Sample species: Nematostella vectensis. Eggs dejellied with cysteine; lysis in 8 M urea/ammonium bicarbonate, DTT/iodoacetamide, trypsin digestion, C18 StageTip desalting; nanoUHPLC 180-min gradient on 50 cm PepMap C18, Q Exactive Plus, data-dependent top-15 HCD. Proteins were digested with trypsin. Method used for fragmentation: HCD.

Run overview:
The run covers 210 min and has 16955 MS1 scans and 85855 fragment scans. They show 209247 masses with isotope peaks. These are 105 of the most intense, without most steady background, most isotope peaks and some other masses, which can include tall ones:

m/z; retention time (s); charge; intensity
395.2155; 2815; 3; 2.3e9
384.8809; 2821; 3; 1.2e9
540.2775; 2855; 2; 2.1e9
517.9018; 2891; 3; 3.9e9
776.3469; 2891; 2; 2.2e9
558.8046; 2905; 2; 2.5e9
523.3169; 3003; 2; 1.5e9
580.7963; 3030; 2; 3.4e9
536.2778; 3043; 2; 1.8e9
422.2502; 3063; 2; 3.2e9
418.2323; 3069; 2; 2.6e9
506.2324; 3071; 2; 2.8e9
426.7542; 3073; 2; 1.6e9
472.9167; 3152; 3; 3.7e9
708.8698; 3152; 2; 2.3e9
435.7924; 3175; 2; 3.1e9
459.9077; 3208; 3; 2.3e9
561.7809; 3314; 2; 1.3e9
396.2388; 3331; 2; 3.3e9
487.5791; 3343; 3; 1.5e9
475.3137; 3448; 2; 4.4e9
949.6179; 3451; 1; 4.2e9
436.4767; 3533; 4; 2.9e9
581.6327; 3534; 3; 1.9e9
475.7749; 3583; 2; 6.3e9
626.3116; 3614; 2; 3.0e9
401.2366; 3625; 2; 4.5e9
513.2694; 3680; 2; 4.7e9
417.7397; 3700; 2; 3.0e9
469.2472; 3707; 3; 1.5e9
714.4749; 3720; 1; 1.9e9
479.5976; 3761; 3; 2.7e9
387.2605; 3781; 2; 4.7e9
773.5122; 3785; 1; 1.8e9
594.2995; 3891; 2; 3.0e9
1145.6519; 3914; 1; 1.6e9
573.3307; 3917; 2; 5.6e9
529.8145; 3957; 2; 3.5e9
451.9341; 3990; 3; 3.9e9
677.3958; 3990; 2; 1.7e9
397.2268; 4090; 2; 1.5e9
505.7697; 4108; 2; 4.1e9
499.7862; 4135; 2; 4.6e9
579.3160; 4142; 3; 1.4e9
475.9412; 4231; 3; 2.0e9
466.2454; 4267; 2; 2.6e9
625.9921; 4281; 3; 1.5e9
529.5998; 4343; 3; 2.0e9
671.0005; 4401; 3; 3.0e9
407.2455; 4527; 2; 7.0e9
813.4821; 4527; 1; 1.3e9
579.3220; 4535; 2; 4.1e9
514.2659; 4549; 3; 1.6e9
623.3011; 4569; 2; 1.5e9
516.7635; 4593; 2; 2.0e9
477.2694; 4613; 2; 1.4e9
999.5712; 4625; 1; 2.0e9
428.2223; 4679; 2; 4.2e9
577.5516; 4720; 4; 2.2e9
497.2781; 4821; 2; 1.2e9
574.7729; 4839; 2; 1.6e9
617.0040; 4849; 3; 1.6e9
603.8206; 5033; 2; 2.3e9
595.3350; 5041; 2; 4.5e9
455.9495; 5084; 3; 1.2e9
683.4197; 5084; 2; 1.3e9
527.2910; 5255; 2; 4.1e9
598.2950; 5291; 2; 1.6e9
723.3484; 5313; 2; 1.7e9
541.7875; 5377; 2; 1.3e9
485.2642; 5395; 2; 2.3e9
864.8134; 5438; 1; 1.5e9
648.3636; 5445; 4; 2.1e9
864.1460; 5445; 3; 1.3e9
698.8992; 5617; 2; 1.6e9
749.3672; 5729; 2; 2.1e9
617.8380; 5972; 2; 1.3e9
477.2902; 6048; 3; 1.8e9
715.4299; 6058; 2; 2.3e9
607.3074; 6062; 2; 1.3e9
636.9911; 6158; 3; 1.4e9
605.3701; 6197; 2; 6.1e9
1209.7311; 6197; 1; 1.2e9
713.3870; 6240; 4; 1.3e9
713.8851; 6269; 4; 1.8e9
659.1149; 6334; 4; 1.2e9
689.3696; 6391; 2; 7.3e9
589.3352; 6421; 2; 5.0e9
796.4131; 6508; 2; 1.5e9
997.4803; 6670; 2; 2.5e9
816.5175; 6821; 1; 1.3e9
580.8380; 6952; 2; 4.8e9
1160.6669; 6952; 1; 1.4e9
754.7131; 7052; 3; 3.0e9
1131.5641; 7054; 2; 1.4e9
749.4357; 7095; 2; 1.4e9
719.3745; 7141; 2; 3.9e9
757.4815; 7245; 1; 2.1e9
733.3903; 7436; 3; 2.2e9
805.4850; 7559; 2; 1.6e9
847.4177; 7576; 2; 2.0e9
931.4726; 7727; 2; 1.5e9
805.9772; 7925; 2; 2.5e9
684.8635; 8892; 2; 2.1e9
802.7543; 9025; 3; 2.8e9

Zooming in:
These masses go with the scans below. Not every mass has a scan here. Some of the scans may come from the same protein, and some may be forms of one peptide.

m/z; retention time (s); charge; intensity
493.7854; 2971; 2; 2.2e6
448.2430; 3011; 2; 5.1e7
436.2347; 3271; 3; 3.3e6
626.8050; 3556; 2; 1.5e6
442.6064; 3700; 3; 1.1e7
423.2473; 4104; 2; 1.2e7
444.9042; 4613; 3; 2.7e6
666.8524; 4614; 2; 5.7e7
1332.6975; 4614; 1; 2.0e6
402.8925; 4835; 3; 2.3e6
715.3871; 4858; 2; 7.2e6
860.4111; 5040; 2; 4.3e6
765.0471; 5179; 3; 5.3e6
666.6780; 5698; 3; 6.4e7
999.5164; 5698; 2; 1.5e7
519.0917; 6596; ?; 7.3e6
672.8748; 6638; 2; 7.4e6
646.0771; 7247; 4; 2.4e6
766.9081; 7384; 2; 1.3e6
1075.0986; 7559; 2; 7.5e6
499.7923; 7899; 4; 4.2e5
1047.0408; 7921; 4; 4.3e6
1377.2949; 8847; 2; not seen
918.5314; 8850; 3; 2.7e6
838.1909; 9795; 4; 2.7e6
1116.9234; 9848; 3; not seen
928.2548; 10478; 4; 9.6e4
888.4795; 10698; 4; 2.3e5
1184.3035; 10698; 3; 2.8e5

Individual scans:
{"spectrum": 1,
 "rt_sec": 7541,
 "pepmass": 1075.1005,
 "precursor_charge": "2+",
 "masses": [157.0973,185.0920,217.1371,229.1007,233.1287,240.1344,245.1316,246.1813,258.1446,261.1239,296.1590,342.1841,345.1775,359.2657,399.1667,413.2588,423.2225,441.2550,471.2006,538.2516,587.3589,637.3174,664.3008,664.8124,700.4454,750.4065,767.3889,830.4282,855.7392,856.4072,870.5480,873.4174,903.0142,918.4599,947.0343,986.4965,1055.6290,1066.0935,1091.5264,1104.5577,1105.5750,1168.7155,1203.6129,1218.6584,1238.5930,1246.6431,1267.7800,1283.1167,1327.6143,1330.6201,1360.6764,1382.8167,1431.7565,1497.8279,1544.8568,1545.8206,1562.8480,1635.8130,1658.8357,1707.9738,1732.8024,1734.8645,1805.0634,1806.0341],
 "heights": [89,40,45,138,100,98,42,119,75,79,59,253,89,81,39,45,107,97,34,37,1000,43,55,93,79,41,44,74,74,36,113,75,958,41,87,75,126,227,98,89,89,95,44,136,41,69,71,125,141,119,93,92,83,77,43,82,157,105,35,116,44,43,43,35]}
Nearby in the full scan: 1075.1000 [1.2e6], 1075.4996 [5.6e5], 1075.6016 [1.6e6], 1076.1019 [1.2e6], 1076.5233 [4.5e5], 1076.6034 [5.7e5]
Peptide candidates: {"EKSPPIDDVINAGLIPMLVK": "99%"}
Source protein: Importin subunit alpha (NEMVEDRAFT_v1g195115, A7T055)
Explained peaks:
* 246.1813 = y2
* 359.2657 = y3
* 587.3589 = y5
* 700.4454 = y6
* 870.5480 = y8
* 1055.6290 = y10
* 1168.7155 = y11
* 1267.7800 = y12
* 1382.8167 = y13
* 1497.8279 = y14
* 1707.9738 = y16
* 903.0142 = y17 2+
* 258.1446 = b2
* 345.1775 = b3
* 767.3889 = b7
* 1562.8480 = b15
* 240.1344 = b2-H2O
* 1431.7565 = b14-H2O
* 1545.8206 = b15-NH3
* 1066.0935 = precursor-H2O 2+
* 157.0973 = internal-SP-CO
* 185.0920 = internal-SP
* 217.1371 = internal-ML-CO
* 229.1007 = internal-PM
* 245.1316 = internal-ML
* 342.1841 = internal-IPM
* 423.2225 = internal-PPID
* 441.2550 = internal-PMLV
* 538.2516 = internal-PPIDD
* 637.3174 = internal-PPIDDV

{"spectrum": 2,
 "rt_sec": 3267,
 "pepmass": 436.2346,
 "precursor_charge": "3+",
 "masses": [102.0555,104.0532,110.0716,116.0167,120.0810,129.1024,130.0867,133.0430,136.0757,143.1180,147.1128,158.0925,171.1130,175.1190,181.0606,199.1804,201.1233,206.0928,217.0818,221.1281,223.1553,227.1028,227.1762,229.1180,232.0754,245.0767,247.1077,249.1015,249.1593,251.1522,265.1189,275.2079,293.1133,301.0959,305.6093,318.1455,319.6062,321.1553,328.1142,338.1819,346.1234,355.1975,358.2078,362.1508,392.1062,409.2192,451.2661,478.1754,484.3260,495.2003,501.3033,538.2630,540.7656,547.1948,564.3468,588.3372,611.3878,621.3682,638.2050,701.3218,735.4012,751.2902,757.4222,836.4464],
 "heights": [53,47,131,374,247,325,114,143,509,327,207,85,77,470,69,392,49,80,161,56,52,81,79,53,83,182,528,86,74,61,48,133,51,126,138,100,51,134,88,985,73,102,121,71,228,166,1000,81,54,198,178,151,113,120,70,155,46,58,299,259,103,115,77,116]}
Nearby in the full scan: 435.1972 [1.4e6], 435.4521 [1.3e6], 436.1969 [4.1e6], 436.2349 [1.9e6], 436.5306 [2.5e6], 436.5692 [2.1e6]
Peptide candidates: {"LIDETFSPEKK": "99%"}
Source protein: Ig-like domain-containing protein (NEMVEDRAFT_v1g246645, A7SPS4)
Explained peaks:
* 147.1128 = y1
* 275.2079 = y2
* 501.3033 = y4
* 251.1522 = y4 2+
* 588.3372 = y5
* 735.4012 = y6
* 836.4464 = y7
* 540.7656 = y9 2+
* 227.1762 = b2
* 129.1024 = y1-H2O
* 130.0867 = y1-NH3
* 199.1804 = a2
* 102.0555 = imm E
* 120.0810 = imm F

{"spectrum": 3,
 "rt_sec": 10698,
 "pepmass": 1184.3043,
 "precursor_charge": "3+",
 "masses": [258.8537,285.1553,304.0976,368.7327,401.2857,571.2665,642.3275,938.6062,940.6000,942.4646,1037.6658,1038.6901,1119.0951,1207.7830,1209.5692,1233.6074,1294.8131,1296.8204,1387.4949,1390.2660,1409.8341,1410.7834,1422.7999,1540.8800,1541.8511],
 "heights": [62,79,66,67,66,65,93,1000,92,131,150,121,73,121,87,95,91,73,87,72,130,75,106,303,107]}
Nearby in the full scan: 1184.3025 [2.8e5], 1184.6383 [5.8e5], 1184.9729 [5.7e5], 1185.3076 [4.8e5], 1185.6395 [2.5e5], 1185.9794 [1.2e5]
Peptide candidates: {"EAAWAISNVTAGTAQQIQAVMDSGLVPLIVDILR": "90%"}
Source protein: Importin subunit alpha (NEMVEDRAFT_v1g195115, A7T055)
Explained peaks:
* 401.2857 = y3
* 938.6062 = y8
* 1037.6658 = y9
* 1207.7830 = y11
* 1294.8131 = y12
* 1409.8341 = y13
* 1540.8800 = y14
* 642.3275 = b6
* 942.4646 = b9

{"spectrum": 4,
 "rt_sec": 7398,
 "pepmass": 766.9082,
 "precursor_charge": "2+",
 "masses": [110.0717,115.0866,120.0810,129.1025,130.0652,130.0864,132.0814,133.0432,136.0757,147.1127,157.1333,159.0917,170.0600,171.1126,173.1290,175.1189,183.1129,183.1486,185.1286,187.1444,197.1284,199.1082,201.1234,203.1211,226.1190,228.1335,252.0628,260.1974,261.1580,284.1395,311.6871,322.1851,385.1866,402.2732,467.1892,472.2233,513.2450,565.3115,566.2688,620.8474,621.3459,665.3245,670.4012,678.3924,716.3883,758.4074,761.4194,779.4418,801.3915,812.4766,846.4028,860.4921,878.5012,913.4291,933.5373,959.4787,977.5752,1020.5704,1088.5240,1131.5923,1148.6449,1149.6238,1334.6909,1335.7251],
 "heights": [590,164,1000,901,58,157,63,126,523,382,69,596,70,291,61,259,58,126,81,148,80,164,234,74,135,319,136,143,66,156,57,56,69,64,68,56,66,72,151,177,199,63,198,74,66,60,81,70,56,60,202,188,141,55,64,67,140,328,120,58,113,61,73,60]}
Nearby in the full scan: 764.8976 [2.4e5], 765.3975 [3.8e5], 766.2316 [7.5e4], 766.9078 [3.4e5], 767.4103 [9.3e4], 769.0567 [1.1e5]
Peptide candidates: {"TPWQSAELFAAALK": "99%"}
Source protein: Uncharacterized protein (NEMVEDRAFT_v1g199564, A7RN39)
Explained peaks:
* 147.1127 = y1
* 260.1974 = y2
* 402.2732 = y4
* 933.5373 = y9
* 1020.5704 = y10
* 1148.6449 = y11
* 1334.6909 = y12
* 716.3883 = y13 2+
* 199.1082 = b2
* 385.1866 = b3
* 513.2450 = b4
* 913.4291 = b8
* 129.1025 = y1-H2O
* 130.0864 = y1-NH3
* 1131.5923 = y11-NH3
* 171.1126 = a2
* 758.4074 = precursor-NH3 2+
* 120.0810 = imm F
* 159.0917 = imm W

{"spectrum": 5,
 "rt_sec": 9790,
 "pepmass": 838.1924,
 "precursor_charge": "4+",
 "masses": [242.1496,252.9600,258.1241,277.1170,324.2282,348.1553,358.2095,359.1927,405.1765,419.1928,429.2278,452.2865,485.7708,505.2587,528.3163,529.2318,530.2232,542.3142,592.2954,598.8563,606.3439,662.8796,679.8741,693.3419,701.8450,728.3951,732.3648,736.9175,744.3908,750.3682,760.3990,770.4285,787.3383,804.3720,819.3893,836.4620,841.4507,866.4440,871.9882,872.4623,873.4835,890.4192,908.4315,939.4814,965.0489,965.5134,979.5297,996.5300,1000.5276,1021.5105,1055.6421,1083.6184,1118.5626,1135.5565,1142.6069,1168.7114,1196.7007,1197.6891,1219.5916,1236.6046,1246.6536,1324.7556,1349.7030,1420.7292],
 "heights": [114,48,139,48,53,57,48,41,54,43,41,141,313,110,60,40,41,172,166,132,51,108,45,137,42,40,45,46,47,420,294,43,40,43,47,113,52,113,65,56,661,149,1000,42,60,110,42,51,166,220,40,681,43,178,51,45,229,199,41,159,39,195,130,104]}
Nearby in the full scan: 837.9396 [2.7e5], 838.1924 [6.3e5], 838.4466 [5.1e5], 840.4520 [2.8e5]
Peptide candidates: {"LLDRFDLPLLQFEAAWALTNIASGTSEQTK picked at isotope +1": "99%"}
Source protein: Importin subunit alpha (NEMVEDRAFT_v1g195115, A7T055)
Explained peaks:
* 505.2587 = y4
* 592.2954 = y5
* 693.3419 = y6
* 750.3682 = y7
* 419.1928 = y8 2+
* 908.4315 = y9
* 1021.5105 = y10
* 1135.5565 = y11
* 1236.6046 = y12
* 1349.7030 = y13
* 1420.7292 = y14
* 939.4814 = y18 2+
* 760.3990 = b6
* 873.4835 = b7
* 485.7708 = b8 2+
* 1083.6184 = b9
* 542.3142 = b9 2+
* 1196.7007 = b10
* 598.8563 = b10 2+
* 1324.7556 = b11
* 662.8796 = b11 2+
* 836.4620 = b14 2+
* 871.9882 = b15 2+
* 1000.5276 = b17 2+
* 358.2095 = y3-H2O
* 359.1927 = y3-NH3
* 732.3648 = y7-H2O
* 819.3893 = y8-H2O
* 890.4192 = y9-H2O
* 1219.5916 = y12-NH3
* 866.4440 = y17-NH3 2+
* 1168.7114 = a10
* 242.1496 = internal-LQ
* 258.1241 = internal-AW
* 277.1170 = internal-FE
* 324.2282 = internal-LPL
* 348.1553 = internal-FEA
* 405.1765 = internal-QFE
* 452.2865 = internal-PLLQ
* 728.3951 = internal-PLLQFE

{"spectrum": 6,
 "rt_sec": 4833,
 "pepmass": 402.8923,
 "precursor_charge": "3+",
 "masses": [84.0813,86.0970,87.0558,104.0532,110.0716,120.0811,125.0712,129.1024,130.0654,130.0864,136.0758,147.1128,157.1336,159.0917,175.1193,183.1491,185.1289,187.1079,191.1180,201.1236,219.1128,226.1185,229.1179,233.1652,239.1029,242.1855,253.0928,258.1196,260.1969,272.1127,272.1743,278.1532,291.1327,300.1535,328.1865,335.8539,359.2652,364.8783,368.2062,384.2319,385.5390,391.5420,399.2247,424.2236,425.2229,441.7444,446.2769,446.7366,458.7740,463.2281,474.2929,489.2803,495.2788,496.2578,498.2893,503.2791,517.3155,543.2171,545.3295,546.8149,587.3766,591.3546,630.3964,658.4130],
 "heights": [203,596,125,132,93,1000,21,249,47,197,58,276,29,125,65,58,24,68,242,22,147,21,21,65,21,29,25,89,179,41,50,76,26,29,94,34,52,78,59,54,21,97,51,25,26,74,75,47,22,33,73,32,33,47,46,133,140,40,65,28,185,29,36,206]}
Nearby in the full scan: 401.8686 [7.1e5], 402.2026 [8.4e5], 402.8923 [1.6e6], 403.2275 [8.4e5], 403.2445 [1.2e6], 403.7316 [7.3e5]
Peptide candidates: {"NPIDHIAWIK": "99%"}
Source protein: Ig-like domain-containing protein (NEMVEDRAFT_v1g246645, A7SPS4)
Explained peaks:
* 147.1128 = y1
* 260.1969 = y2
* 446.2769 = y3
* 517.3155 = y4
* 630.3964 = y5
* 384.2319 = y6 2+
* 441.7444 = y7 2+
* 498.2893 = y8 2+
* 546.8149 = y9 2+
* 364.8783 = y9 3+
* 129.1024 = y1-H2O
* 130.0864 = y1-NH3
* 242.1855 = y2-H2O
* 489.2803 = y8-H2O 2+
* 87.0558 = a1
* 463.2281 = internal-PIDH
* 84.0813 = imm K-NH3
* 86.0970 = imm L/I
* 110.0716 = imm H
* 159.0917 = imm W

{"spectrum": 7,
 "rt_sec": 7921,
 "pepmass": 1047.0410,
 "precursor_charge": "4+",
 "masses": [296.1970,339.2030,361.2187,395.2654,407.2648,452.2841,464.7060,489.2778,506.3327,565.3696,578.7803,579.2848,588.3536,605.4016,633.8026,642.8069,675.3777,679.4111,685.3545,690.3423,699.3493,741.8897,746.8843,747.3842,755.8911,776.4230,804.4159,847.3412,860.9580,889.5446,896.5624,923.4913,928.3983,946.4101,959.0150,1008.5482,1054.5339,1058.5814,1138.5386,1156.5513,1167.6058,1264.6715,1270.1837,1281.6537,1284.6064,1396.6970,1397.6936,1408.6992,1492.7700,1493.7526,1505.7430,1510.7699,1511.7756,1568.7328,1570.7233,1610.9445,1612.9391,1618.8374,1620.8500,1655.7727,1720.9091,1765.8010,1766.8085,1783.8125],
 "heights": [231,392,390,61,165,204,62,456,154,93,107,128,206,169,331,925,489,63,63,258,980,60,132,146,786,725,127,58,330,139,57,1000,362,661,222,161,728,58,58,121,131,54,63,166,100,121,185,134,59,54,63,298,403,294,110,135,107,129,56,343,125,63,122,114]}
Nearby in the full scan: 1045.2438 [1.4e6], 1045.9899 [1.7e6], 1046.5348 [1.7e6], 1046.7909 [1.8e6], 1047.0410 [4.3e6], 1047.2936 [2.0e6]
Peptide candidates: {"EHNNQHSVPIQILPLPVVVGNLQSGDDNLMFTSVQSVR picked at isotope +3": "80%", "EHNNQHSVPIQILPLPVVVGN[Deamidated]LQSGDDNLMFTSVQSVR picked at isotope +2": "20%"}
Source protein: Importin subunit alpha (NEMVEDRAFT_v1g195115, A7T055)
Explained peaks for the first candidate:
* 361.2187 = y3
* 489.2778 = y4
* 675.3777 = y6
* 776.4230 = y7
* 923.4913 = y8
* 1054.5339 = y9
* 1167.6058 = y10
* 1281.6537 = y11
* 1396.6970 = y12
* 1568.7328 = y14
* 1655.7727 = y15
* 1783.8125 = y16
* 847.3412 = b7
* 946.4101 = b8
* 1156.5513 = b10
* 578.7803 = b10 2+
* 1284.6064 = b11
* 642.8069 = b11 2+
* 1397.6936 = b12
* 699.3493 = b12 2+
* 1510.7699 = b13
* 755.8911 = b13 2+
* 804.4159 = b14 2+
* 1720.9091 = b15
* 860.9580 = b15 2+
* 959.0150 = b17 2+
* 1008.5482 = b18 2+
* 1765.8010 = y16-H2O
* 1766.8085 = y16-NH3
* 928.3983 = b8-H2O
* 464.7060 = b8-H2O 2+
* 1138.5386 = b10-H2O
* 633.8026 = b11-H2O 2+
* 690.3423 = b12-H2O 2+
* 1492.7700 = b13-H2O
* 1493.7526 = b13-NH3
* 746.8843 = b13-H2O 2+
* 747.3842 = b13-NH3 2+
* 296.1970 = internal-PVV
* 339.2030 = internal-PIQ
* 395.2654 = internal-PVVV
* 407.2648 = internal-PLPV
* 452.2841 = internal-PIQI
* 506.3327 = internal-PLPVV
* 565.3696 = internal-PIQIL
* 605.4016 = internal-PLPVVV
* 579.2848 = b10 2+ isotope
* 1511.7756 = b13 isotope

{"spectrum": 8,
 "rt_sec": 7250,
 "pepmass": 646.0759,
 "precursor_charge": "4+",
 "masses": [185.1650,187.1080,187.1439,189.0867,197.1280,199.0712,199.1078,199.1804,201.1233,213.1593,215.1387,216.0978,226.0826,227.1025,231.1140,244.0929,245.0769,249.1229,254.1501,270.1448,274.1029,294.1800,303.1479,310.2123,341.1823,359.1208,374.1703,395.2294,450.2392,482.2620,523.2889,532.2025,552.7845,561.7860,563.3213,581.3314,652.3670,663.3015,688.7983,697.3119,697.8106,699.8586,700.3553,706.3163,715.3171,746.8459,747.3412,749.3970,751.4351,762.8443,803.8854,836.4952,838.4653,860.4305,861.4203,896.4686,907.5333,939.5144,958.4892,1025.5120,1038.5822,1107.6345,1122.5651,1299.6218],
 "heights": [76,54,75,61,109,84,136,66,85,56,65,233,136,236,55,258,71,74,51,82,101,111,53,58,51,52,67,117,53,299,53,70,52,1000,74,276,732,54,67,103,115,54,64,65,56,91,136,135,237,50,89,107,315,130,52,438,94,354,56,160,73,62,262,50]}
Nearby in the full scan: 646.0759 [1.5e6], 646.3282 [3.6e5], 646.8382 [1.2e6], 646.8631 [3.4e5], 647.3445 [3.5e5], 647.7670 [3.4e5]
Peptide candidates: {"NEDEDSPHKLYTLVTSVAVSTFK picked at isotope +1": "99%"}
Source protein: Large ribosomal subunit protein eL31 (NEMVEDRAFT_v1g235042, A7S786)
Explained peaks:
* 294.1800 = y2
* 395.2294 = y3
* 482.2620 = y4
* 581.3314 = y5
* 652.3670 = y6
* 751.4351 = y7
* 838.4653 = y8
* 939.5144 = y9
* 1038.5822 = y10
* 244.0929 = b2
* 359.1208 = b3
* 715.3171 = b12 2+
* 700.3553 = b19 3+
* 563.3213 = y5-H2O
* 226.0826 = b2-H2O
* 706.3163 = b12-H2O 2+
* 762.8443 = b13-H2O 2+
* 216.0978 = a2
* 185.1650 = internal-LV-CO
* 187.1080 = internal-SV
* 187.1439 = internal-TL-CO
* 189.0867 = internal-TS
* 197.1280 = internal-TL-H2O
* 201.1233 = internal-VT
* 213.1593 = internal-LV
* 215.1387 = internal-TL
* 231.1140 = internal-TF-H2O
* 245.0769 = internal-ED
* 249.1229 = internal-TF

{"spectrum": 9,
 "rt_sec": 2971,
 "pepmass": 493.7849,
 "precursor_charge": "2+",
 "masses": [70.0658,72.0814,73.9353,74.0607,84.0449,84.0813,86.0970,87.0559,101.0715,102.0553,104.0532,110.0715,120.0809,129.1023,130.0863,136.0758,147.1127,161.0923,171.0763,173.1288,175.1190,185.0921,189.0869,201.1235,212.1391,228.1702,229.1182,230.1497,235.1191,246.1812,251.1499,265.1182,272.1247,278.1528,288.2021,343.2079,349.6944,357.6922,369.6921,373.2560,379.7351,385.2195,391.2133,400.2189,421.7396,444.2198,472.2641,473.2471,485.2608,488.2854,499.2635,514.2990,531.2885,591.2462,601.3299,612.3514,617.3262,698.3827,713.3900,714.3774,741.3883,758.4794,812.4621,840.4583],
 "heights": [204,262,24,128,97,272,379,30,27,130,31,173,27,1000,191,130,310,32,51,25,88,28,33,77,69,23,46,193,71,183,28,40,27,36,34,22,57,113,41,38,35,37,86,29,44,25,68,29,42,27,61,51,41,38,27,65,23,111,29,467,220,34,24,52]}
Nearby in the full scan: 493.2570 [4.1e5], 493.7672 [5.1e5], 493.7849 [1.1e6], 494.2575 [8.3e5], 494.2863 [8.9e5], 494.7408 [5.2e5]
Peptide candidates: {"RLDNLEVK": "75%", "another sequence or form": "25%"}
Source protein: Ig-like domain-containing protein (NEMVEDRAFT_v1g246645, A7SPS4), if the peptide is right
Explained peaks:
* 147.1127 = y1
* 246.1812 = y2
* 385.2195 = b3
* 499.2635 = b4
* 612.3514 = b5
* 741.3883 = b6
* 840.4583 = b7
* 129.1023 = y1-H2O
* 130.0863 = y1-NH3
* 228.1702 = y2-H2O
* 713.3900 = a6
* 812.4621 = a7
* 72.0814 = imm V
* 84.0449 = imm E-H2O
* 84.0813 = imm K-NH3
* 86.0970 = imm L/I
* 87.0559 = imm N
* 102.0553 = imm E

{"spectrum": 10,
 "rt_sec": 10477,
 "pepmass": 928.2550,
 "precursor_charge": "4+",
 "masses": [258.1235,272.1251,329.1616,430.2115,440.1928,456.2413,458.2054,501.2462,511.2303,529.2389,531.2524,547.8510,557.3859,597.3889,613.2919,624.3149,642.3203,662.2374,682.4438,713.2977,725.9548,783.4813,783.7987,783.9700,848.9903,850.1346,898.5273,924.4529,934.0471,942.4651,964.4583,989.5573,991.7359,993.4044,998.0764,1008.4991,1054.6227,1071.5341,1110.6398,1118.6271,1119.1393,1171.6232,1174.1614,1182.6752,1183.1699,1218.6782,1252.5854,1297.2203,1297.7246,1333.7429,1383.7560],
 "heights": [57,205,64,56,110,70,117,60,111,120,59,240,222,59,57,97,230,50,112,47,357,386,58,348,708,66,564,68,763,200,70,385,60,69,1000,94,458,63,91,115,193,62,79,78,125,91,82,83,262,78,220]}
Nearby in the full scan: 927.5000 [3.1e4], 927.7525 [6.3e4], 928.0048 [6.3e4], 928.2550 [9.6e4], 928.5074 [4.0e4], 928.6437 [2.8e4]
Peptide candidates: {"EAAWAISNVTAGTAQQ[Deamidated]IQAVMDSGLVPLIVDILRR picked at isotope +2": "75%", "EAAWAISNVTAGTAQ[Deamidated]QIQAVMDSGLVPLIVDILRR picked at isotope +2": "10%", "another sequence or form": "15%"}
Source protein: Importin subunit alpha (NEMVEDRAFT_v1g195115, A7T055)
Explained peaks for the first candidate:
* 557.3859 = y4
* 547.8510 = y9 2+
* 597.3889 = y10 2+
* 682.4438 = y12 2+
* 725.9548 = y13 2+
* 783.4813 = y14 2+
* 848.9903 = y15 2+
* 898.5273 = y16 2+
* 934.0471 = y17 2+
* 998.0764 = y18 2+
* 1054.6227 = y19 2+
* 1119.1393 = y20 2+
* 1183.1699 = y21 2+
* 1218.6782 = y22 2+
* 1297.7246 = y24 2+
* 1383.7560 = y26 2+
* 272.1251 = b3
* 458.2054 = b4
* 529.2389 = b5
* 642.3203 = b6
* 942.4651 = b9
* 989.5573 = y18-NH3 2+
* 1110.6398 = y20-NH3 2+
* 1174.1614 = y21-H2O 2+
* 440.1928 = b4-H2O
* 511.2303 = b5-H2O
* 624.3149 = b6-H2O
* 924.4529 = b9-H2O
* 430.2115 = a4
* 501.2462 = a5
* 258.1235 = internal-AW
* 329.1616 = internal-AAW

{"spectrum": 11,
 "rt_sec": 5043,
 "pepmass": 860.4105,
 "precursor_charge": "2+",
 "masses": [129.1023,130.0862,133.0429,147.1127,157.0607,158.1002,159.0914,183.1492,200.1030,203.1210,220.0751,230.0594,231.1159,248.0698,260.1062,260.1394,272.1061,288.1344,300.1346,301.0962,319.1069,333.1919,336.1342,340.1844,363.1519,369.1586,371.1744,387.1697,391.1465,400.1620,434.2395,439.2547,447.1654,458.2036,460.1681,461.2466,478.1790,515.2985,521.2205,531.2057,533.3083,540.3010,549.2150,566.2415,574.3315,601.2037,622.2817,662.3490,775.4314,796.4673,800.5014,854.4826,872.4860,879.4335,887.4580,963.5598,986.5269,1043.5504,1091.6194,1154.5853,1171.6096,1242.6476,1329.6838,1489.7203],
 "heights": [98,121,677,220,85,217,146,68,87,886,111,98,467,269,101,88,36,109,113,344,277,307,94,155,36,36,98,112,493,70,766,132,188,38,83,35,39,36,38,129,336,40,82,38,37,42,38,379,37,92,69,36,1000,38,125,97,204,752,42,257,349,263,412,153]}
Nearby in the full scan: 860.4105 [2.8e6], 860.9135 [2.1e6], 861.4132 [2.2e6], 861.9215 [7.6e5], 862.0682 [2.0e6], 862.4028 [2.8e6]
Peptide candidates: {"MVC[Carbamidomethyl]SAQGNPIEVTWK": "99%"}
Source protein: Ig-like domain-containing protein (NEMVEDRAFT_v1g246645, A7SPS4)
Explained peaks:
* 147.1127 = y1
* 333.1919 = y2
* 434.2395 = y3
* 533.3083 = y4
* 662.3490 = y5
* 775.4314 = y6
* 872.4860 = y7
* 986.5269 = y8
* 1043.5504 = y9
* 1171.6096 = y10
* 1242.6476 = y11
* 1329.6838 = y12
* 1489.7203 = y13
* 231.1159 = b2
* 391.1465 = b3
* 478.1790 = b4
* 549.2150 = b5
* 129.1023 = y1-H2O
* 130.0862 = y1-NH3
* 515.2985 = y4-H2O
* 854.4826 = y7-H2O
* 1154.5853 = y10-NH3
* 460.1681 = b4-H2O
* 531.2057 = b5-H2O
* 203.1210 = a2
* 363.1519 = a3
* 521.2205 = a5
* 200.1030 = internal-AQ
* 220.0751 = internal-C[Carbamidomethyl]S-CO
* 230.0594 = internal-C[Carbamidomethyl]S-H2O
* 248.0698 = internal-C[Carbamidomethyl]S
* 260.1062 = internal-VC[Carbamidomethyl]
* 260.1394 = internal-TW-CO
* 288.1344 = internal-TW
* 301.0962 = internal-C[Carbamidomethyl]SA-H2O
* 319.1069 = internal-C[Carbamidomethyl]SA
* 340.1844 = internal-PIE
* 439.2547 = internal-PIEV
* 447.1654 = internal-C[Carbamidomethyl]SAQ
* 540.3010 = internal-PIEVT
* 133.0429 = imm C(cam)
* 159.0914 = imm W

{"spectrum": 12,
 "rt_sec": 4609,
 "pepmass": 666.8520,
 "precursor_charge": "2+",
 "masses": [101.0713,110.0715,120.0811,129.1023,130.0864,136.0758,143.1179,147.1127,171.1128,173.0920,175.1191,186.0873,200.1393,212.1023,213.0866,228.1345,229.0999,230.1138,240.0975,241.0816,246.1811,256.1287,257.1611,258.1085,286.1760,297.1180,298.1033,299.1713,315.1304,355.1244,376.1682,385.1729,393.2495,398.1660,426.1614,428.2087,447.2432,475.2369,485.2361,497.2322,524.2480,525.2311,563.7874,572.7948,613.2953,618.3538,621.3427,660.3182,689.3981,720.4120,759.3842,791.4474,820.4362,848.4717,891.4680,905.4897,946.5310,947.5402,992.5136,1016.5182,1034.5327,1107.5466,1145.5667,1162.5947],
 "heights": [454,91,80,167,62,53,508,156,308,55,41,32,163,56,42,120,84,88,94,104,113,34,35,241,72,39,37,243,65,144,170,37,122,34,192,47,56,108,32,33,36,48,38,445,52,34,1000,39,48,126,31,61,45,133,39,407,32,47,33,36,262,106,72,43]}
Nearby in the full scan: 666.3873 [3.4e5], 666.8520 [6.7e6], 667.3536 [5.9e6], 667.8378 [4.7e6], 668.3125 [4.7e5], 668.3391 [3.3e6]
Peptide candidates: {"AVQEGGAVPMFVK": "99%"}
Source protein: Importin subunit alpha (NEMVEDRAFT_v1g195115, A7T055)
Explained peaks:
* 147.1127 = y1
* 246.1811 = y2
* 393.2495 = y3
* 621.3427 = y5
* 720.4120 = y6
* 791.4474 = y7
* 848.4717 = y8
* 905.4897 = y9
* 1034.5327 = y10
* 1162.5947 = y11
* 171.1128 = b2
* 299.1713 = b3
* 485.2361 = b5
* 613.2953 = b7
* 129.1023 = y1-H2O
* 130.0864 = y1-NH3
* 1016.5182 = y10-H2O
* 1145.5667 = y11-NH3
* 572.7948 = y11-H2O 2+
* 524.2480 = b6-H2O
* 525.2311 = b6-NH3
* 143.1179 = a2
* 186.0873 = internal-GGA
* 200.1393 = internal-VQ-CO
* 228.1345 = internal-VQ
* 229.0999 = internal-PM
* 230.1138 = internal-QE-CO
* 240.0975 = internal-QE-H2O
* 258.1085 = internal-QE
* 297.1180 = internal-QEG-H2O
* 315.1304 = internal-QEG
* 376.1682 = internal-PMF
* 475.2369 = internal-VPMF
* 101.0713 = imm Q
* 120.0811 = imm F

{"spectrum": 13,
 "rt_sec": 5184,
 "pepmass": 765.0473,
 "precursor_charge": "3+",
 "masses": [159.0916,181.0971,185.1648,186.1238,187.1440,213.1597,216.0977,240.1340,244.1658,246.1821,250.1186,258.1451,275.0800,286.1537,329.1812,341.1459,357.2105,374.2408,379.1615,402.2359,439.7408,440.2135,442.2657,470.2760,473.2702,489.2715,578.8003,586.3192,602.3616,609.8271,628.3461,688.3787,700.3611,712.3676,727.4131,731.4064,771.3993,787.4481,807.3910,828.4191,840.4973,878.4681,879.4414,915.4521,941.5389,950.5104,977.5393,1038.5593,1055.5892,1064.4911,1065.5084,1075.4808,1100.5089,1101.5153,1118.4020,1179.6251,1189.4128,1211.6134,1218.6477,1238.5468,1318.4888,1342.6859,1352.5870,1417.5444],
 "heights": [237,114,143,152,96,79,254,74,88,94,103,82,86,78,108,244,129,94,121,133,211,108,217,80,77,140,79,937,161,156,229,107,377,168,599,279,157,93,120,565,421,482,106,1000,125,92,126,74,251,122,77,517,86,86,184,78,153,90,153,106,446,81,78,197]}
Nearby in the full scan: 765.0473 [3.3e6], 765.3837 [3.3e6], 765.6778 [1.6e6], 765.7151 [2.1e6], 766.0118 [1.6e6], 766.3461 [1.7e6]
Peptide candidates: {"KEAIWVITNYC[Carbamidomethyl]SGANPDQVK": "99%"}
Source protein: Importin subunit alpha (NEMVEDRAFT_v1g195115, A7T055)
Explained peaks:
* 246.1821 = y2
* 374.2408 = y3
* 489.2715 = y4
* 586.3192 = y5
* 700.3611 = y6
* 771.3993 = y7
* 828.4191 = y8
* 915.4521 = y9
* 1075.4808 = y10
* 1238.5468 = y11
* 1352.5870 = y12
* 258.1451 = b2
* 329.1812 = b3
* 442.2657 = b4
* 628.3461 = b5
* 727.4131 = b6
* 840.4973 = b7
* 941.5389 = b8
* 1055.5892 = b9
* 1218.6477 = b10
* 609.8271 = b10 2+
* 357.2105 = y3-NH3
* 240.1340 = b2-H2O
* 1038.5593 = b9-NH3
* 1065.5084 = b19-NH3 2+
* 185.1648 = internal-VI-CO
* 213.1597 = internal-VI
* 216.0977 = internal-TN
* 286.1537 = internal-WV
* 341.1459 = internal-PDQ
* 379.1615 = internal-TNY
* 440.2135 = internal-PDQV
* 470.2760 = internal-AIWV
* 159.0916 = imm W

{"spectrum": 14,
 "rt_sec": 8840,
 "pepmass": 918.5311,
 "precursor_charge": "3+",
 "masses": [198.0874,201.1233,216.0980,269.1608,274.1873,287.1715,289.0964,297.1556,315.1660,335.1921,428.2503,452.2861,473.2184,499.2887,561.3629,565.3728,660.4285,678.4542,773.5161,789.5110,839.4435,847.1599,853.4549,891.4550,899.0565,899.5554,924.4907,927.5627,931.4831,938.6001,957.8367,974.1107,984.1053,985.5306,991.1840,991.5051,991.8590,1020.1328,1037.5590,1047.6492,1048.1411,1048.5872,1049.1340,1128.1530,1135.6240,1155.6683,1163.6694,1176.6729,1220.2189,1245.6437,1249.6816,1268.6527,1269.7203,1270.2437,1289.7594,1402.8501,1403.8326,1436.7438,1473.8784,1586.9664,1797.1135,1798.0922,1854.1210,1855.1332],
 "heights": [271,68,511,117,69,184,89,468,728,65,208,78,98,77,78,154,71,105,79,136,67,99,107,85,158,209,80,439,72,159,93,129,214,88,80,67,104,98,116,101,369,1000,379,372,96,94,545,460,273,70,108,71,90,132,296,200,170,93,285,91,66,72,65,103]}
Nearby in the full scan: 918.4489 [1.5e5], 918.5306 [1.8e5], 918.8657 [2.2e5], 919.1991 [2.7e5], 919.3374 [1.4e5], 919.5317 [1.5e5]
Peptide candidates: {"NTVIAC[Carbamidomethyl]GALGPLLALIKPSTSIQFLR": "99%"}
Source protein: Importin subunit alpha (NEMVEDRAFT_v1g195115, A7T055)
Explained peaks:
* 1048.5872 = y9
* 1176.6729 = y10
* 1289.7594 = y11
* 1402.8501 = y12
* 1473.8784 = y13
* 1586.9664 = y14
* 1797.1135 = y16
* 899.0565 = y16 2+
* 1854.1210 = y17
* 927.5627 = y17 2+
* 984.1053 = y18 2+
* 1048.1411 = y20 2+
* 1128.1530 = y21 2+
* 1163.6694 = y22 2+
* 1220.2189 = y23 2+
* 216.0980 = b2
* 315.1660 = b3
* 428.2503 = b4
* 499.2887 = b5
* 198.0874 = b2-H2O
* 297.1556 = b3-H2O
* 287.1715 = a3
* 201.1233 = internal-TV
* 289.0964 = internal-AC[Carbamidomethyl]G
* 899.5554 = y16 2+ isotope
* 1855.1332 = y17 isotope

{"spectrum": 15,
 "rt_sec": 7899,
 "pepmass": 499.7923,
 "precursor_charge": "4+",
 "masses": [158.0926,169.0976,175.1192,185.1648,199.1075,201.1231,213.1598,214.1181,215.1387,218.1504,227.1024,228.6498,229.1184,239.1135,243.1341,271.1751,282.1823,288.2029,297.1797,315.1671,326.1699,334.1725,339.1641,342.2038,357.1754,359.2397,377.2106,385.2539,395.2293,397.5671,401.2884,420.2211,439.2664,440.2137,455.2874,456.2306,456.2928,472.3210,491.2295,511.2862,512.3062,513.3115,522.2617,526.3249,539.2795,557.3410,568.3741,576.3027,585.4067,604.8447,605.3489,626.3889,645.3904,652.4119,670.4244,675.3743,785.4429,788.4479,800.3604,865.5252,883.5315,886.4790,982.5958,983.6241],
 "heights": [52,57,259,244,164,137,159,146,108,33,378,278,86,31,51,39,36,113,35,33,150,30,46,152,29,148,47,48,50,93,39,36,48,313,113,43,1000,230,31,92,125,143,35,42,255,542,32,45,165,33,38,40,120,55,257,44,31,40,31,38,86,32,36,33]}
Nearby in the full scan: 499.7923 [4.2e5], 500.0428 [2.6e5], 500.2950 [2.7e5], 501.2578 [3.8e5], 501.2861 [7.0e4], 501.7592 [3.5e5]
Peptide candidates: {"LVELLGYPEVNVLTPALR": "99%"}
Source protein: Importin subunit alpha (NEMVEDRAFT_v1g195115, A7T055)
Explained peaks:
* 175.1192 = y1
* 288.2029 = y2
* 359.2397 = y3
* 456.2928 = y4
* 228.6498 = y4 2+
* 557.3410 = y5
* 670.4244 = y6
* 385.2539 = y7 2+
* 883.5315 = y8
* 982.5958 = y9
* 604.8447 = y11 2+
* 213.1598 = b2
* 342.2038 = b3
* 455.2874 = b4
* 568.3741 = b5
* 788.4479 = b7
* 158.0926 = y1-NH3
* 271.1751 = y2-NH3
* 439.2664 = y4-NH3
* 652.4119 = y6-H2O
* 865.5252 = y8-H2O
* 185.1648 = a2
* 169.0976 = internal-PA
* 199.1075 = internal-TP
* 201.1231 = internal-VE-CO
* 214.1181 = internal-VN
* 215.1387 = internal-LT
* 227.1024 = internal-PE
* 229.1184 = internal-VE
* 243.1341 = internal-EL
* 282.1823 = internal-PAL
* 326.1699 = internal-PEV
* 440.2137 = internal-PEVN
* 539.2795 = internal-PEVNV
* 605.3489 = y11 2+ isotope

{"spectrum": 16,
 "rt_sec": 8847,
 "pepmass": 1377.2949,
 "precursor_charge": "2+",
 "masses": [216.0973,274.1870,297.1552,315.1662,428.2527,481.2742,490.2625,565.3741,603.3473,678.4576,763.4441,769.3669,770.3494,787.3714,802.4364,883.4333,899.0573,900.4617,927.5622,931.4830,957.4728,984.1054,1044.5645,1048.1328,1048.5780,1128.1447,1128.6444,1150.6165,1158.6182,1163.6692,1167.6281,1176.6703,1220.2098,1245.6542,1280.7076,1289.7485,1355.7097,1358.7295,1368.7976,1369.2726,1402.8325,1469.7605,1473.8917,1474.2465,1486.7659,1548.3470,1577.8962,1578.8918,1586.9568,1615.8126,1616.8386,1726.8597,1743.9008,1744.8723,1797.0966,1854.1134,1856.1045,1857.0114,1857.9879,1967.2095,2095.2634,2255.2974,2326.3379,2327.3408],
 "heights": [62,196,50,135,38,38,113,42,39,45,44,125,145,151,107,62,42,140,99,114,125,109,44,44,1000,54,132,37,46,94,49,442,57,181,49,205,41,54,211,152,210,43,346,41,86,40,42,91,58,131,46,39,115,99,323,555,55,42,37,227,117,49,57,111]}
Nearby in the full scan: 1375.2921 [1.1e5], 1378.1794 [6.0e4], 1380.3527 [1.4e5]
Same neutral mass as scan 14, in a different charge state and at about the same time. Shared peaks include scan 14's y16 2+, y17, y17 2+, y18 2+, y20 2+, y21 2+, y22 2+ and y23 2+.
Peptide candidates: {"NTVIAC[Carbamidomethyl]GALGPLLALIKPSTSIQFLR": "99%"}
Source protein: Importin subunit alpha (NEMVEDRAFT_v1g195115, A7T055)
Explained peaks:
* 763.4441 = y6
* 1048.5780 = y9
* 1176.6703 = y10
* 1289.7485 = y11
* 1402.8325 = y12
* 1473.8917 = y13
* 1586.9568 = y14
* 1797.0966 = y16
* 899.0573 = y16 2+
* 1854.1134 = y17
* 927.5622 = y17 2+
* 1967.2095 = y18
* 984.1054 = y18 2+
* 2095.2634 = y20
* 1048.1328 = y20 2+
* 2255.2974 = y21
* 1128.1447 = y21 2+
* 2326.3379 = y22
* 1163.6692 = y22 2+
* 1220.2098 = y23 2+
* 216.0973 = b2
* 315.1662 = b3
* 428.2527 = b4
* 787.3714 = b8
* 900.4617 = b9
* 957.4728 = b10
* 1167.6281 = b12
* 1280.7076 = b13
* 1577.8962 = b16
* 297.1552 = b3-H2O
* 481.2742 = b5-H2O
* 769.3669 = b8-H2O
* 770.3494 = b8-NH3
* 883.4333 = b9-NH3
* 1368.7976 = precursor-NH3 2+
* 1128.6444 = y21 2+ isotope
* 2327.3408 = y22 isotope

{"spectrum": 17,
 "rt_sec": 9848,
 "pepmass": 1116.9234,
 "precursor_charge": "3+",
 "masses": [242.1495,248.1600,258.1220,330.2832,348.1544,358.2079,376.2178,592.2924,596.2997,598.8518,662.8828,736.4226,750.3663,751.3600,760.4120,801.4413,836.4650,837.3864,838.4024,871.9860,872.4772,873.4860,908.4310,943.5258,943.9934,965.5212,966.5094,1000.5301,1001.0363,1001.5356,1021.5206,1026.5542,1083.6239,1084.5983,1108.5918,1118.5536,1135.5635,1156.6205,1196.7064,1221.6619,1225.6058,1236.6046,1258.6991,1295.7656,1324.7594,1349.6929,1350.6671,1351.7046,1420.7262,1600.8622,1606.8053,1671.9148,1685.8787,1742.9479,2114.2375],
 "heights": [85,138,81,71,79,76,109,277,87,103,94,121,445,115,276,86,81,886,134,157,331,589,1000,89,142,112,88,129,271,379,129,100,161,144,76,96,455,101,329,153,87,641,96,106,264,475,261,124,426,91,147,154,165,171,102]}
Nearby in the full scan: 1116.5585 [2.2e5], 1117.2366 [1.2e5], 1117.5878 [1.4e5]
Peptide candidates: {"LLDRFDLPLLQFEAAWALTNIASGTSEQTK": "99%"}
Source protein: Importin subunit alpha (NEMVEDRAFT_v1g195115, A7T055)
Explained peaks:
* 248.1600 = y2
* 376.2178 = y3
* 592.2924 = y5
* 750.3663 = y7
* 837.3864 = y8
* 908.4310 = y9
* 1021.5206 = y10
* 1135.5635 = y11
* 1236.6046 = y12
* 1349.6929 = y13
* 1420.7262 = y14
* 1606.8053 = y15
* 760.4120 = b6
* 873.4860 = b7
* 1083.6239 = b9
* 1196.7064 = b10
* 598.8518 = b10 2+
* 1324.7594 = b11
* 662.8828 = b11 2+
* 736.4226 = b12 2+
* 1600.8622 = b13
* 1671.9148 = b14
* 836.4650 = b14 2+
* 1742.9479 = b15
* 871.9860 = b15 2+
* 1000.5301 = b17 2+
* 358.2079 = y3-H2O
* 1118.5536 = y11-NH3
* 242.1495 = internal-LQ
* 258.1220 = internal-AW
* 348.1544 = internal-FEA
* 1001.0363 = b17 2+ isotope
* 1001.5356 = b17 2+ 2nd isotope

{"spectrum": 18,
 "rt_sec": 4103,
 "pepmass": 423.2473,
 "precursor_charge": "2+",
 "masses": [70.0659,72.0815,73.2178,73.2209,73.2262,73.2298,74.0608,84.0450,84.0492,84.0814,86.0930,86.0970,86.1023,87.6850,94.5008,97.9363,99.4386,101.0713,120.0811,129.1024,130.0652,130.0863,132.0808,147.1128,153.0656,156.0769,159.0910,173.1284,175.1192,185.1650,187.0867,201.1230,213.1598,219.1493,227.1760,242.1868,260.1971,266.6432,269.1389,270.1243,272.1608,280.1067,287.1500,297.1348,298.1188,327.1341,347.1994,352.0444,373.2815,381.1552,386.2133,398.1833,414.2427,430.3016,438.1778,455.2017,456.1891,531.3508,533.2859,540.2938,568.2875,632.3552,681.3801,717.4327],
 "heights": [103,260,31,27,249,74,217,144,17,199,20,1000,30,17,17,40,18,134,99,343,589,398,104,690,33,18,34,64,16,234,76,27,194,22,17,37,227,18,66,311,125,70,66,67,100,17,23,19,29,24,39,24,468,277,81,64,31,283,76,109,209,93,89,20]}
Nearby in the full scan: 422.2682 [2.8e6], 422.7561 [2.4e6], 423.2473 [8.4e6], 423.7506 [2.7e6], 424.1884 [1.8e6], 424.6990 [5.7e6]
Peptide candidates: {"QWTGLIK": "98%"}
Source protein: Phospholipid scramblase (NEMVEDRAFT_v1g194606, A7SXP9)
Explained peaks:
* 147.1128 = y1
* 260.1971 = y2
* 373.2815 = y3
* 430.3016 = y4
* 531.3508 = y5
* 717.4327 = y6
* 129.1024 = y1-H2O
* 130.0863 = y1-NH3
* 242.1868 = y2-H2O
* 297.1348 = b2-H2O
* 298.1188 = b2-NH3
* 398.1833 = b3-H2O
* 455.2017 = b4-H2O
* 456.1891 = b4-NH3
* 568.2875 = b5-H2O
* 101.0713 = a1
* 287.1500 = a2
* 414.2427 = precursor-H2O 2+
* 227.1760 = internal-LI
* 272.1608 = internal-TGL
* 74.0608 = imm T
* 84.0450 = imm Q-NH3
* 84.0814 = imm K-NH3
* 86.0970 = imm L/I
* 159.0910 = imm W

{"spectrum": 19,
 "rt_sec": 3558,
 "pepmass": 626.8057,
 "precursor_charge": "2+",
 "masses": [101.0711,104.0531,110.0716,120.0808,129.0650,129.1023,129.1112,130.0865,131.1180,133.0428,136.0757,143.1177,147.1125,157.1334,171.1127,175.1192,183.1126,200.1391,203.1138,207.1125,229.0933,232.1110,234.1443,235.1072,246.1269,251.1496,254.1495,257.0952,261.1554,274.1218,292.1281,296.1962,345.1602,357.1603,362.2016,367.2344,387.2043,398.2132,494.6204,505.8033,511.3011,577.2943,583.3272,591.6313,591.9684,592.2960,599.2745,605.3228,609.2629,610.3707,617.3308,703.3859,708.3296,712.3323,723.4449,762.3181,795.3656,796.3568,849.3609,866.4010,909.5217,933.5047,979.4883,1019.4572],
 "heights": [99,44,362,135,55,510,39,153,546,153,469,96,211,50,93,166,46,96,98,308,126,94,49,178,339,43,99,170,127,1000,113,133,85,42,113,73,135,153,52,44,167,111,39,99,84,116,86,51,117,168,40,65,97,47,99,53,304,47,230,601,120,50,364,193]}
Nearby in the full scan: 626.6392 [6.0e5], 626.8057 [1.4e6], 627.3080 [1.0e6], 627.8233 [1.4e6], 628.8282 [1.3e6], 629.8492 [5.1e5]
Peptide candidates: {"LC[Carbamidomethyl]IASMSQGASK": "99%"}
Source protein: acyl-CoA oxidase (NEMVEDRAFT_v1g60573, A7SKL5)
Explained peaks:
* 147.1125 = y1
* 234.1443 = y2
* 362.2016 = y4
* 577.2943 = y6
* 708.3296 = y7
* 795.3656 = y8
* 866.4010 = y9
* 979.4883 = y10
* 274.1218 = b2
* 387.2043 = b3
* 1019.4572 = b10
* 129.1023 = y1-H2O
* 130.0865 = y1-NH3
* 246.1269 = a2
* 345.1602 = internal-C[Carbamidomethyl]IA
* 101.0711 = imm Q
* 104.0531 = imm M
* 133.0428 = imm C(cam)

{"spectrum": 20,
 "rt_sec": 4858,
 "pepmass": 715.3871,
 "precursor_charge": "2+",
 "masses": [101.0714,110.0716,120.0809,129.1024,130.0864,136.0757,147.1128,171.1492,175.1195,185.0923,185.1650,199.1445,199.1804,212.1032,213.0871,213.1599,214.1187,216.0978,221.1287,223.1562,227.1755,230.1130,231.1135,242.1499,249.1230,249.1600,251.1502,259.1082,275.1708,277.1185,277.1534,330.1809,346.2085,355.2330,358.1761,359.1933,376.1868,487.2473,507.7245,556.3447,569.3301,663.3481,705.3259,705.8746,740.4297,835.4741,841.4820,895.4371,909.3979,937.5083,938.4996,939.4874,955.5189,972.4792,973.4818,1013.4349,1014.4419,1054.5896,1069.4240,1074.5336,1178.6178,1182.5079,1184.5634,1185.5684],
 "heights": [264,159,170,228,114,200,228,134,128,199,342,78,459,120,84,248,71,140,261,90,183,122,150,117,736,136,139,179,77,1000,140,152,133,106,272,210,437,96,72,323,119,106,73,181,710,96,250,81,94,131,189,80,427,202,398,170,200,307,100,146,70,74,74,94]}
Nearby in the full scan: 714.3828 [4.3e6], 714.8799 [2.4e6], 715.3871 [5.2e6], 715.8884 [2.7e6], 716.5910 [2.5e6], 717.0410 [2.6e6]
Peptide candidates: {"EFVVNTPSPLAQK": "99%"}
Source protein: acyl-CoA oxidase (NEMVEDRAFT_v1g60573, A7SKL5)
Explained peaks:
* 147.1128 = y1
* 275.1708 = y2
* 346.2085 = y3
* 556.3447 = y5
* 740.4297 = y7
* 841.4820 = y8
* 955.5189 = y9
* 1054.5896 = y10
* 277.1185 = b2
* 376.1868 = b3
* 129.1024 = y1-H2O
* 130.0864 = y1-NH3
* 937.5083 = y9-H2O
* 938.4996 = y9-NH3
* 259.1082 = b2-H2O
* 358.1761 = b3-H2O
* 249.1230 = a2
* 171.1492 = internal-VV-CO
* 185.0923 = internal-PS
* 199.1445 = internal-VV
* 214.1187 = internal-VN
* 216.0978 = internal-NT
* 101.0714 = imm Q
* 120.0809 = imm F

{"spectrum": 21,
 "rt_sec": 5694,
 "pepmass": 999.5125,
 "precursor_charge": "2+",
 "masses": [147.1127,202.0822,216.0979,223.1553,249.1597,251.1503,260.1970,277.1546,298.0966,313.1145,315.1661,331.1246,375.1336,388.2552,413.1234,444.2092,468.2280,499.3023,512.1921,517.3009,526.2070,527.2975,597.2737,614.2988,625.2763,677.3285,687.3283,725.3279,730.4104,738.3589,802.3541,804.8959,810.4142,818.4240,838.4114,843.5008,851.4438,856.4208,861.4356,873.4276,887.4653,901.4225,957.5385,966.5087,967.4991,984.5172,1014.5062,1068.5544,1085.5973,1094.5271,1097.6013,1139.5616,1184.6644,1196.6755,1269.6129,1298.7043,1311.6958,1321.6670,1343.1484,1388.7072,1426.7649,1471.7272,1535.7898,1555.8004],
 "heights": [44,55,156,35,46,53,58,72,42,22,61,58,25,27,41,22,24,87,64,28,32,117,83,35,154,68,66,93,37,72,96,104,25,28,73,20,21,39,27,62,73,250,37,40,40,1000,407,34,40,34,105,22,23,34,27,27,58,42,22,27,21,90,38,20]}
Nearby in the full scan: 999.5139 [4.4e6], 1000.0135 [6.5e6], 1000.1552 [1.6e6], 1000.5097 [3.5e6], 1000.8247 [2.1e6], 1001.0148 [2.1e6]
Peptide candidates: {"YLLHC[Carbamidomethyl]DVIPPLC[Carbamidomethyl]EQLK": "99%"}
Source protein: Importin subunit alpha (NEMVEDRAFT_v1g195115, A7T055)
Explained peaks:
* 147.1127 = y1
* 260.1970 = y2
* 388.2552 = y3
* 517.3009 = y4
* 677.3285 = y5
* 887.4653 = y7
* 984.5172 = y8
* 1097.6013 = y9
* 1196.6755 = y10
* 1311.6958 = y11
* 1471.7272 = y12
* 804.8959 = y13 2+
* 861.4356 = y14 2+
* 277.1546 = b2
* 527.2975 = b4
* 687.3283 = b5
* 802.3541 = b6
* 901.4225 = b7
* 1014.5062 = b8
* 966.5087 = y8-H2O
* 967.4991 = y8-NH3
* 249.1597 = a2
* 499.3023 = a4
* 873.4276 = a7
* 223.1553 = internal-LH-CO
* 251.1503 = internal-LH
* 298.0966 = internal-HC[Carbamidomethyl]
* 375.1336 = internal-C[Carbamidomethyl]DV
* 413.1234 = internal-HC[Carbamidomethyl]D
* 468.2280 = internal-PPLC[Carbamidomethyl]
* 512.1921 = internal-HC[Carbamidomethyl]DV
* 526.2070 = internal-LHC[Carbamidomethyl]D
* 597.2737 = internal-PPLC[Carbamidomethyl]E
* 725.3279 = internal-PPLC[Carbamidomethyl]EQ

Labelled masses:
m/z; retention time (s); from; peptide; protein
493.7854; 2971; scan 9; RLDNLEVK (uncertain); Ig-like domain-containing protein (A7SPS4), if the peptide is right
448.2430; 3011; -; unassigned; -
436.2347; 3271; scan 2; LIDETFSPEKK; Ig-like domain-containing protein (A7SPS4)
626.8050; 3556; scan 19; LC[Carbamidomethyl]IASMSQGASK; acyl-CoA oxidase (A7SKL5)
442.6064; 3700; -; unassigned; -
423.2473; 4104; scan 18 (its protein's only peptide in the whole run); QWTGLIK; Phospholipid scramblase (A7SXP9) (rests on one peptide)
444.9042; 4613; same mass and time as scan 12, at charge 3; AVQEGGAVPMFVK; Importin subunit alpha (A7T055)
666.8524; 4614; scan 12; AVQEGGAVPMFVK; Importin subunit alpha (A7T055)
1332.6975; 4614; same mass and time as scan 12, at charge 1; AVQEGGAVPMFVK; Importin subunit alpha (A7T055)
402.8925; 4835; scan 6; NPIDHIAWIK; Ig-like domain-containing protein (A7SPS4)
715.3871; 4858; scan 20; EFVVNTPSPLAQK; acyl-CoA oxidase (A7SKL5)
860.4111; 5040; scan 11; MVC[Carbamidomethyl]SAQGNPIEVTWK; Ig-like domain-containing protein (A7SPS4)
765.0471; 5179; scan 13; KEAIWVITNYC[Carbamidomethyl]SGANPDQVK; Importin subunit alpha (A7T055)
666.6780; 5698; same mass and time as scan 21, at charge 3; YLLHC[Carbamidomethyl]DVIPPLC[Carbamidomethyl]EQLK; Importin subunit alpha (A7T055)
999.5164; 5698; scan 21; YLLHC[Carbamidomethyl]DVIPPLC[Carbamidomethyl]EQLK; Importin subunit alpha (A7T055)
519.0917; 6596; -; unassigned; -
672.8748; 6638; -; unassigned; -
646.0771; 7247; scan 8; NEDEDSPHKLYTLVTSVAVSTFK picked at isotope +1; Large ribosomal subunit protein eL31 (A7S786)
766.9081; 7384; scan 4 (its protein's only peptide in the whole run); TPWQSAELFAAALK; Uncharacterized protein (A7RN39) (rests on one peptide)
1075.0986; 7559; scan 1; EKSPPIDDVINAGLIPMLVK; Importin subunit alpha (A7T055)
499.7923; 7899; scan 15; LVELLGYPEVNVLTPALR; Importin subunit alpha (A7T055)
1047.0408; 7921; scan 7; EHNNQHSVPIQILPLPVVVGNLQSGDDNLMFTSVQSVR picked at isotope +3 (uncertain); Importin subunit alpha (A7T055)
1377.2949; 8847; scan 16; NTVIAC[Carbamidomethyl]GALGPLLALIKPSTSIQFLR; Importin subunit alpha (A7T055)
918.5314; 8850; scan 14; NTVIAC[Carbamidomethyl]GALGPLLALIKPSTSIQFLR; Importin subunit alpha (A7T055)
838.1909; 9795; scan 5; LLDRFDLPLLQFEAAWALTNIASGTSEQTK picked at isotope +1; Importin subunit alpha (A7T055)
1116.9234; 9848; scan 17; LLDRFDLPLLQFEAAWALTNIASGTSEQTK; Importin subunit alpha (A7T055)
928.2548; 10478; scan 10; EAAWAISNVTAGTAQQ[Deamidated]IQAVMDSGLVPLIVDILRR picked at isotope +2 (uncertain); Importin subunit alpha (A7T055)
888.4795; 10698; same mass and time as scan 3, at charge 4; EAAWAISNVTAGTAQQIQAVMDSGLVPLIVDILR; Importin subunit alpha (A7T055)
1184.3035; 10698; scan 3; EAAWAISNVTAGTAQQIQAVMDSGLVPLIVDILR; Importin subunit alpha (A7T055)

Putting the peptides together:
- Scans 1, 3, 5, 7, 10, 12, 13, 14, 15, 16, 17 and 21: 10 peptides of Importin subunit alpha (NEMVEDRAFT_v1g195115, A7T055). These scans cover residues 58-95, 101-163, 192-217, 288-305, 344-378 and 385-420 of its 524 residues.
- Scans 2, 6 and 11: 3 peptides of Ig-like domain-containing protein (NEMVEDRAFT_v1g246645, A7SPS4). These scans cover residues 182-191, 195-205 and 269-283 of its 426 residues. Scan 9 may belong here too.
- Scans 19 and 20: 2 peptides of acyl-CoA oxidase (NEMVEDRAFT_v1g60573, A7SKL5). These scans cover residues 109-121 and 235-246 of its 400 residues.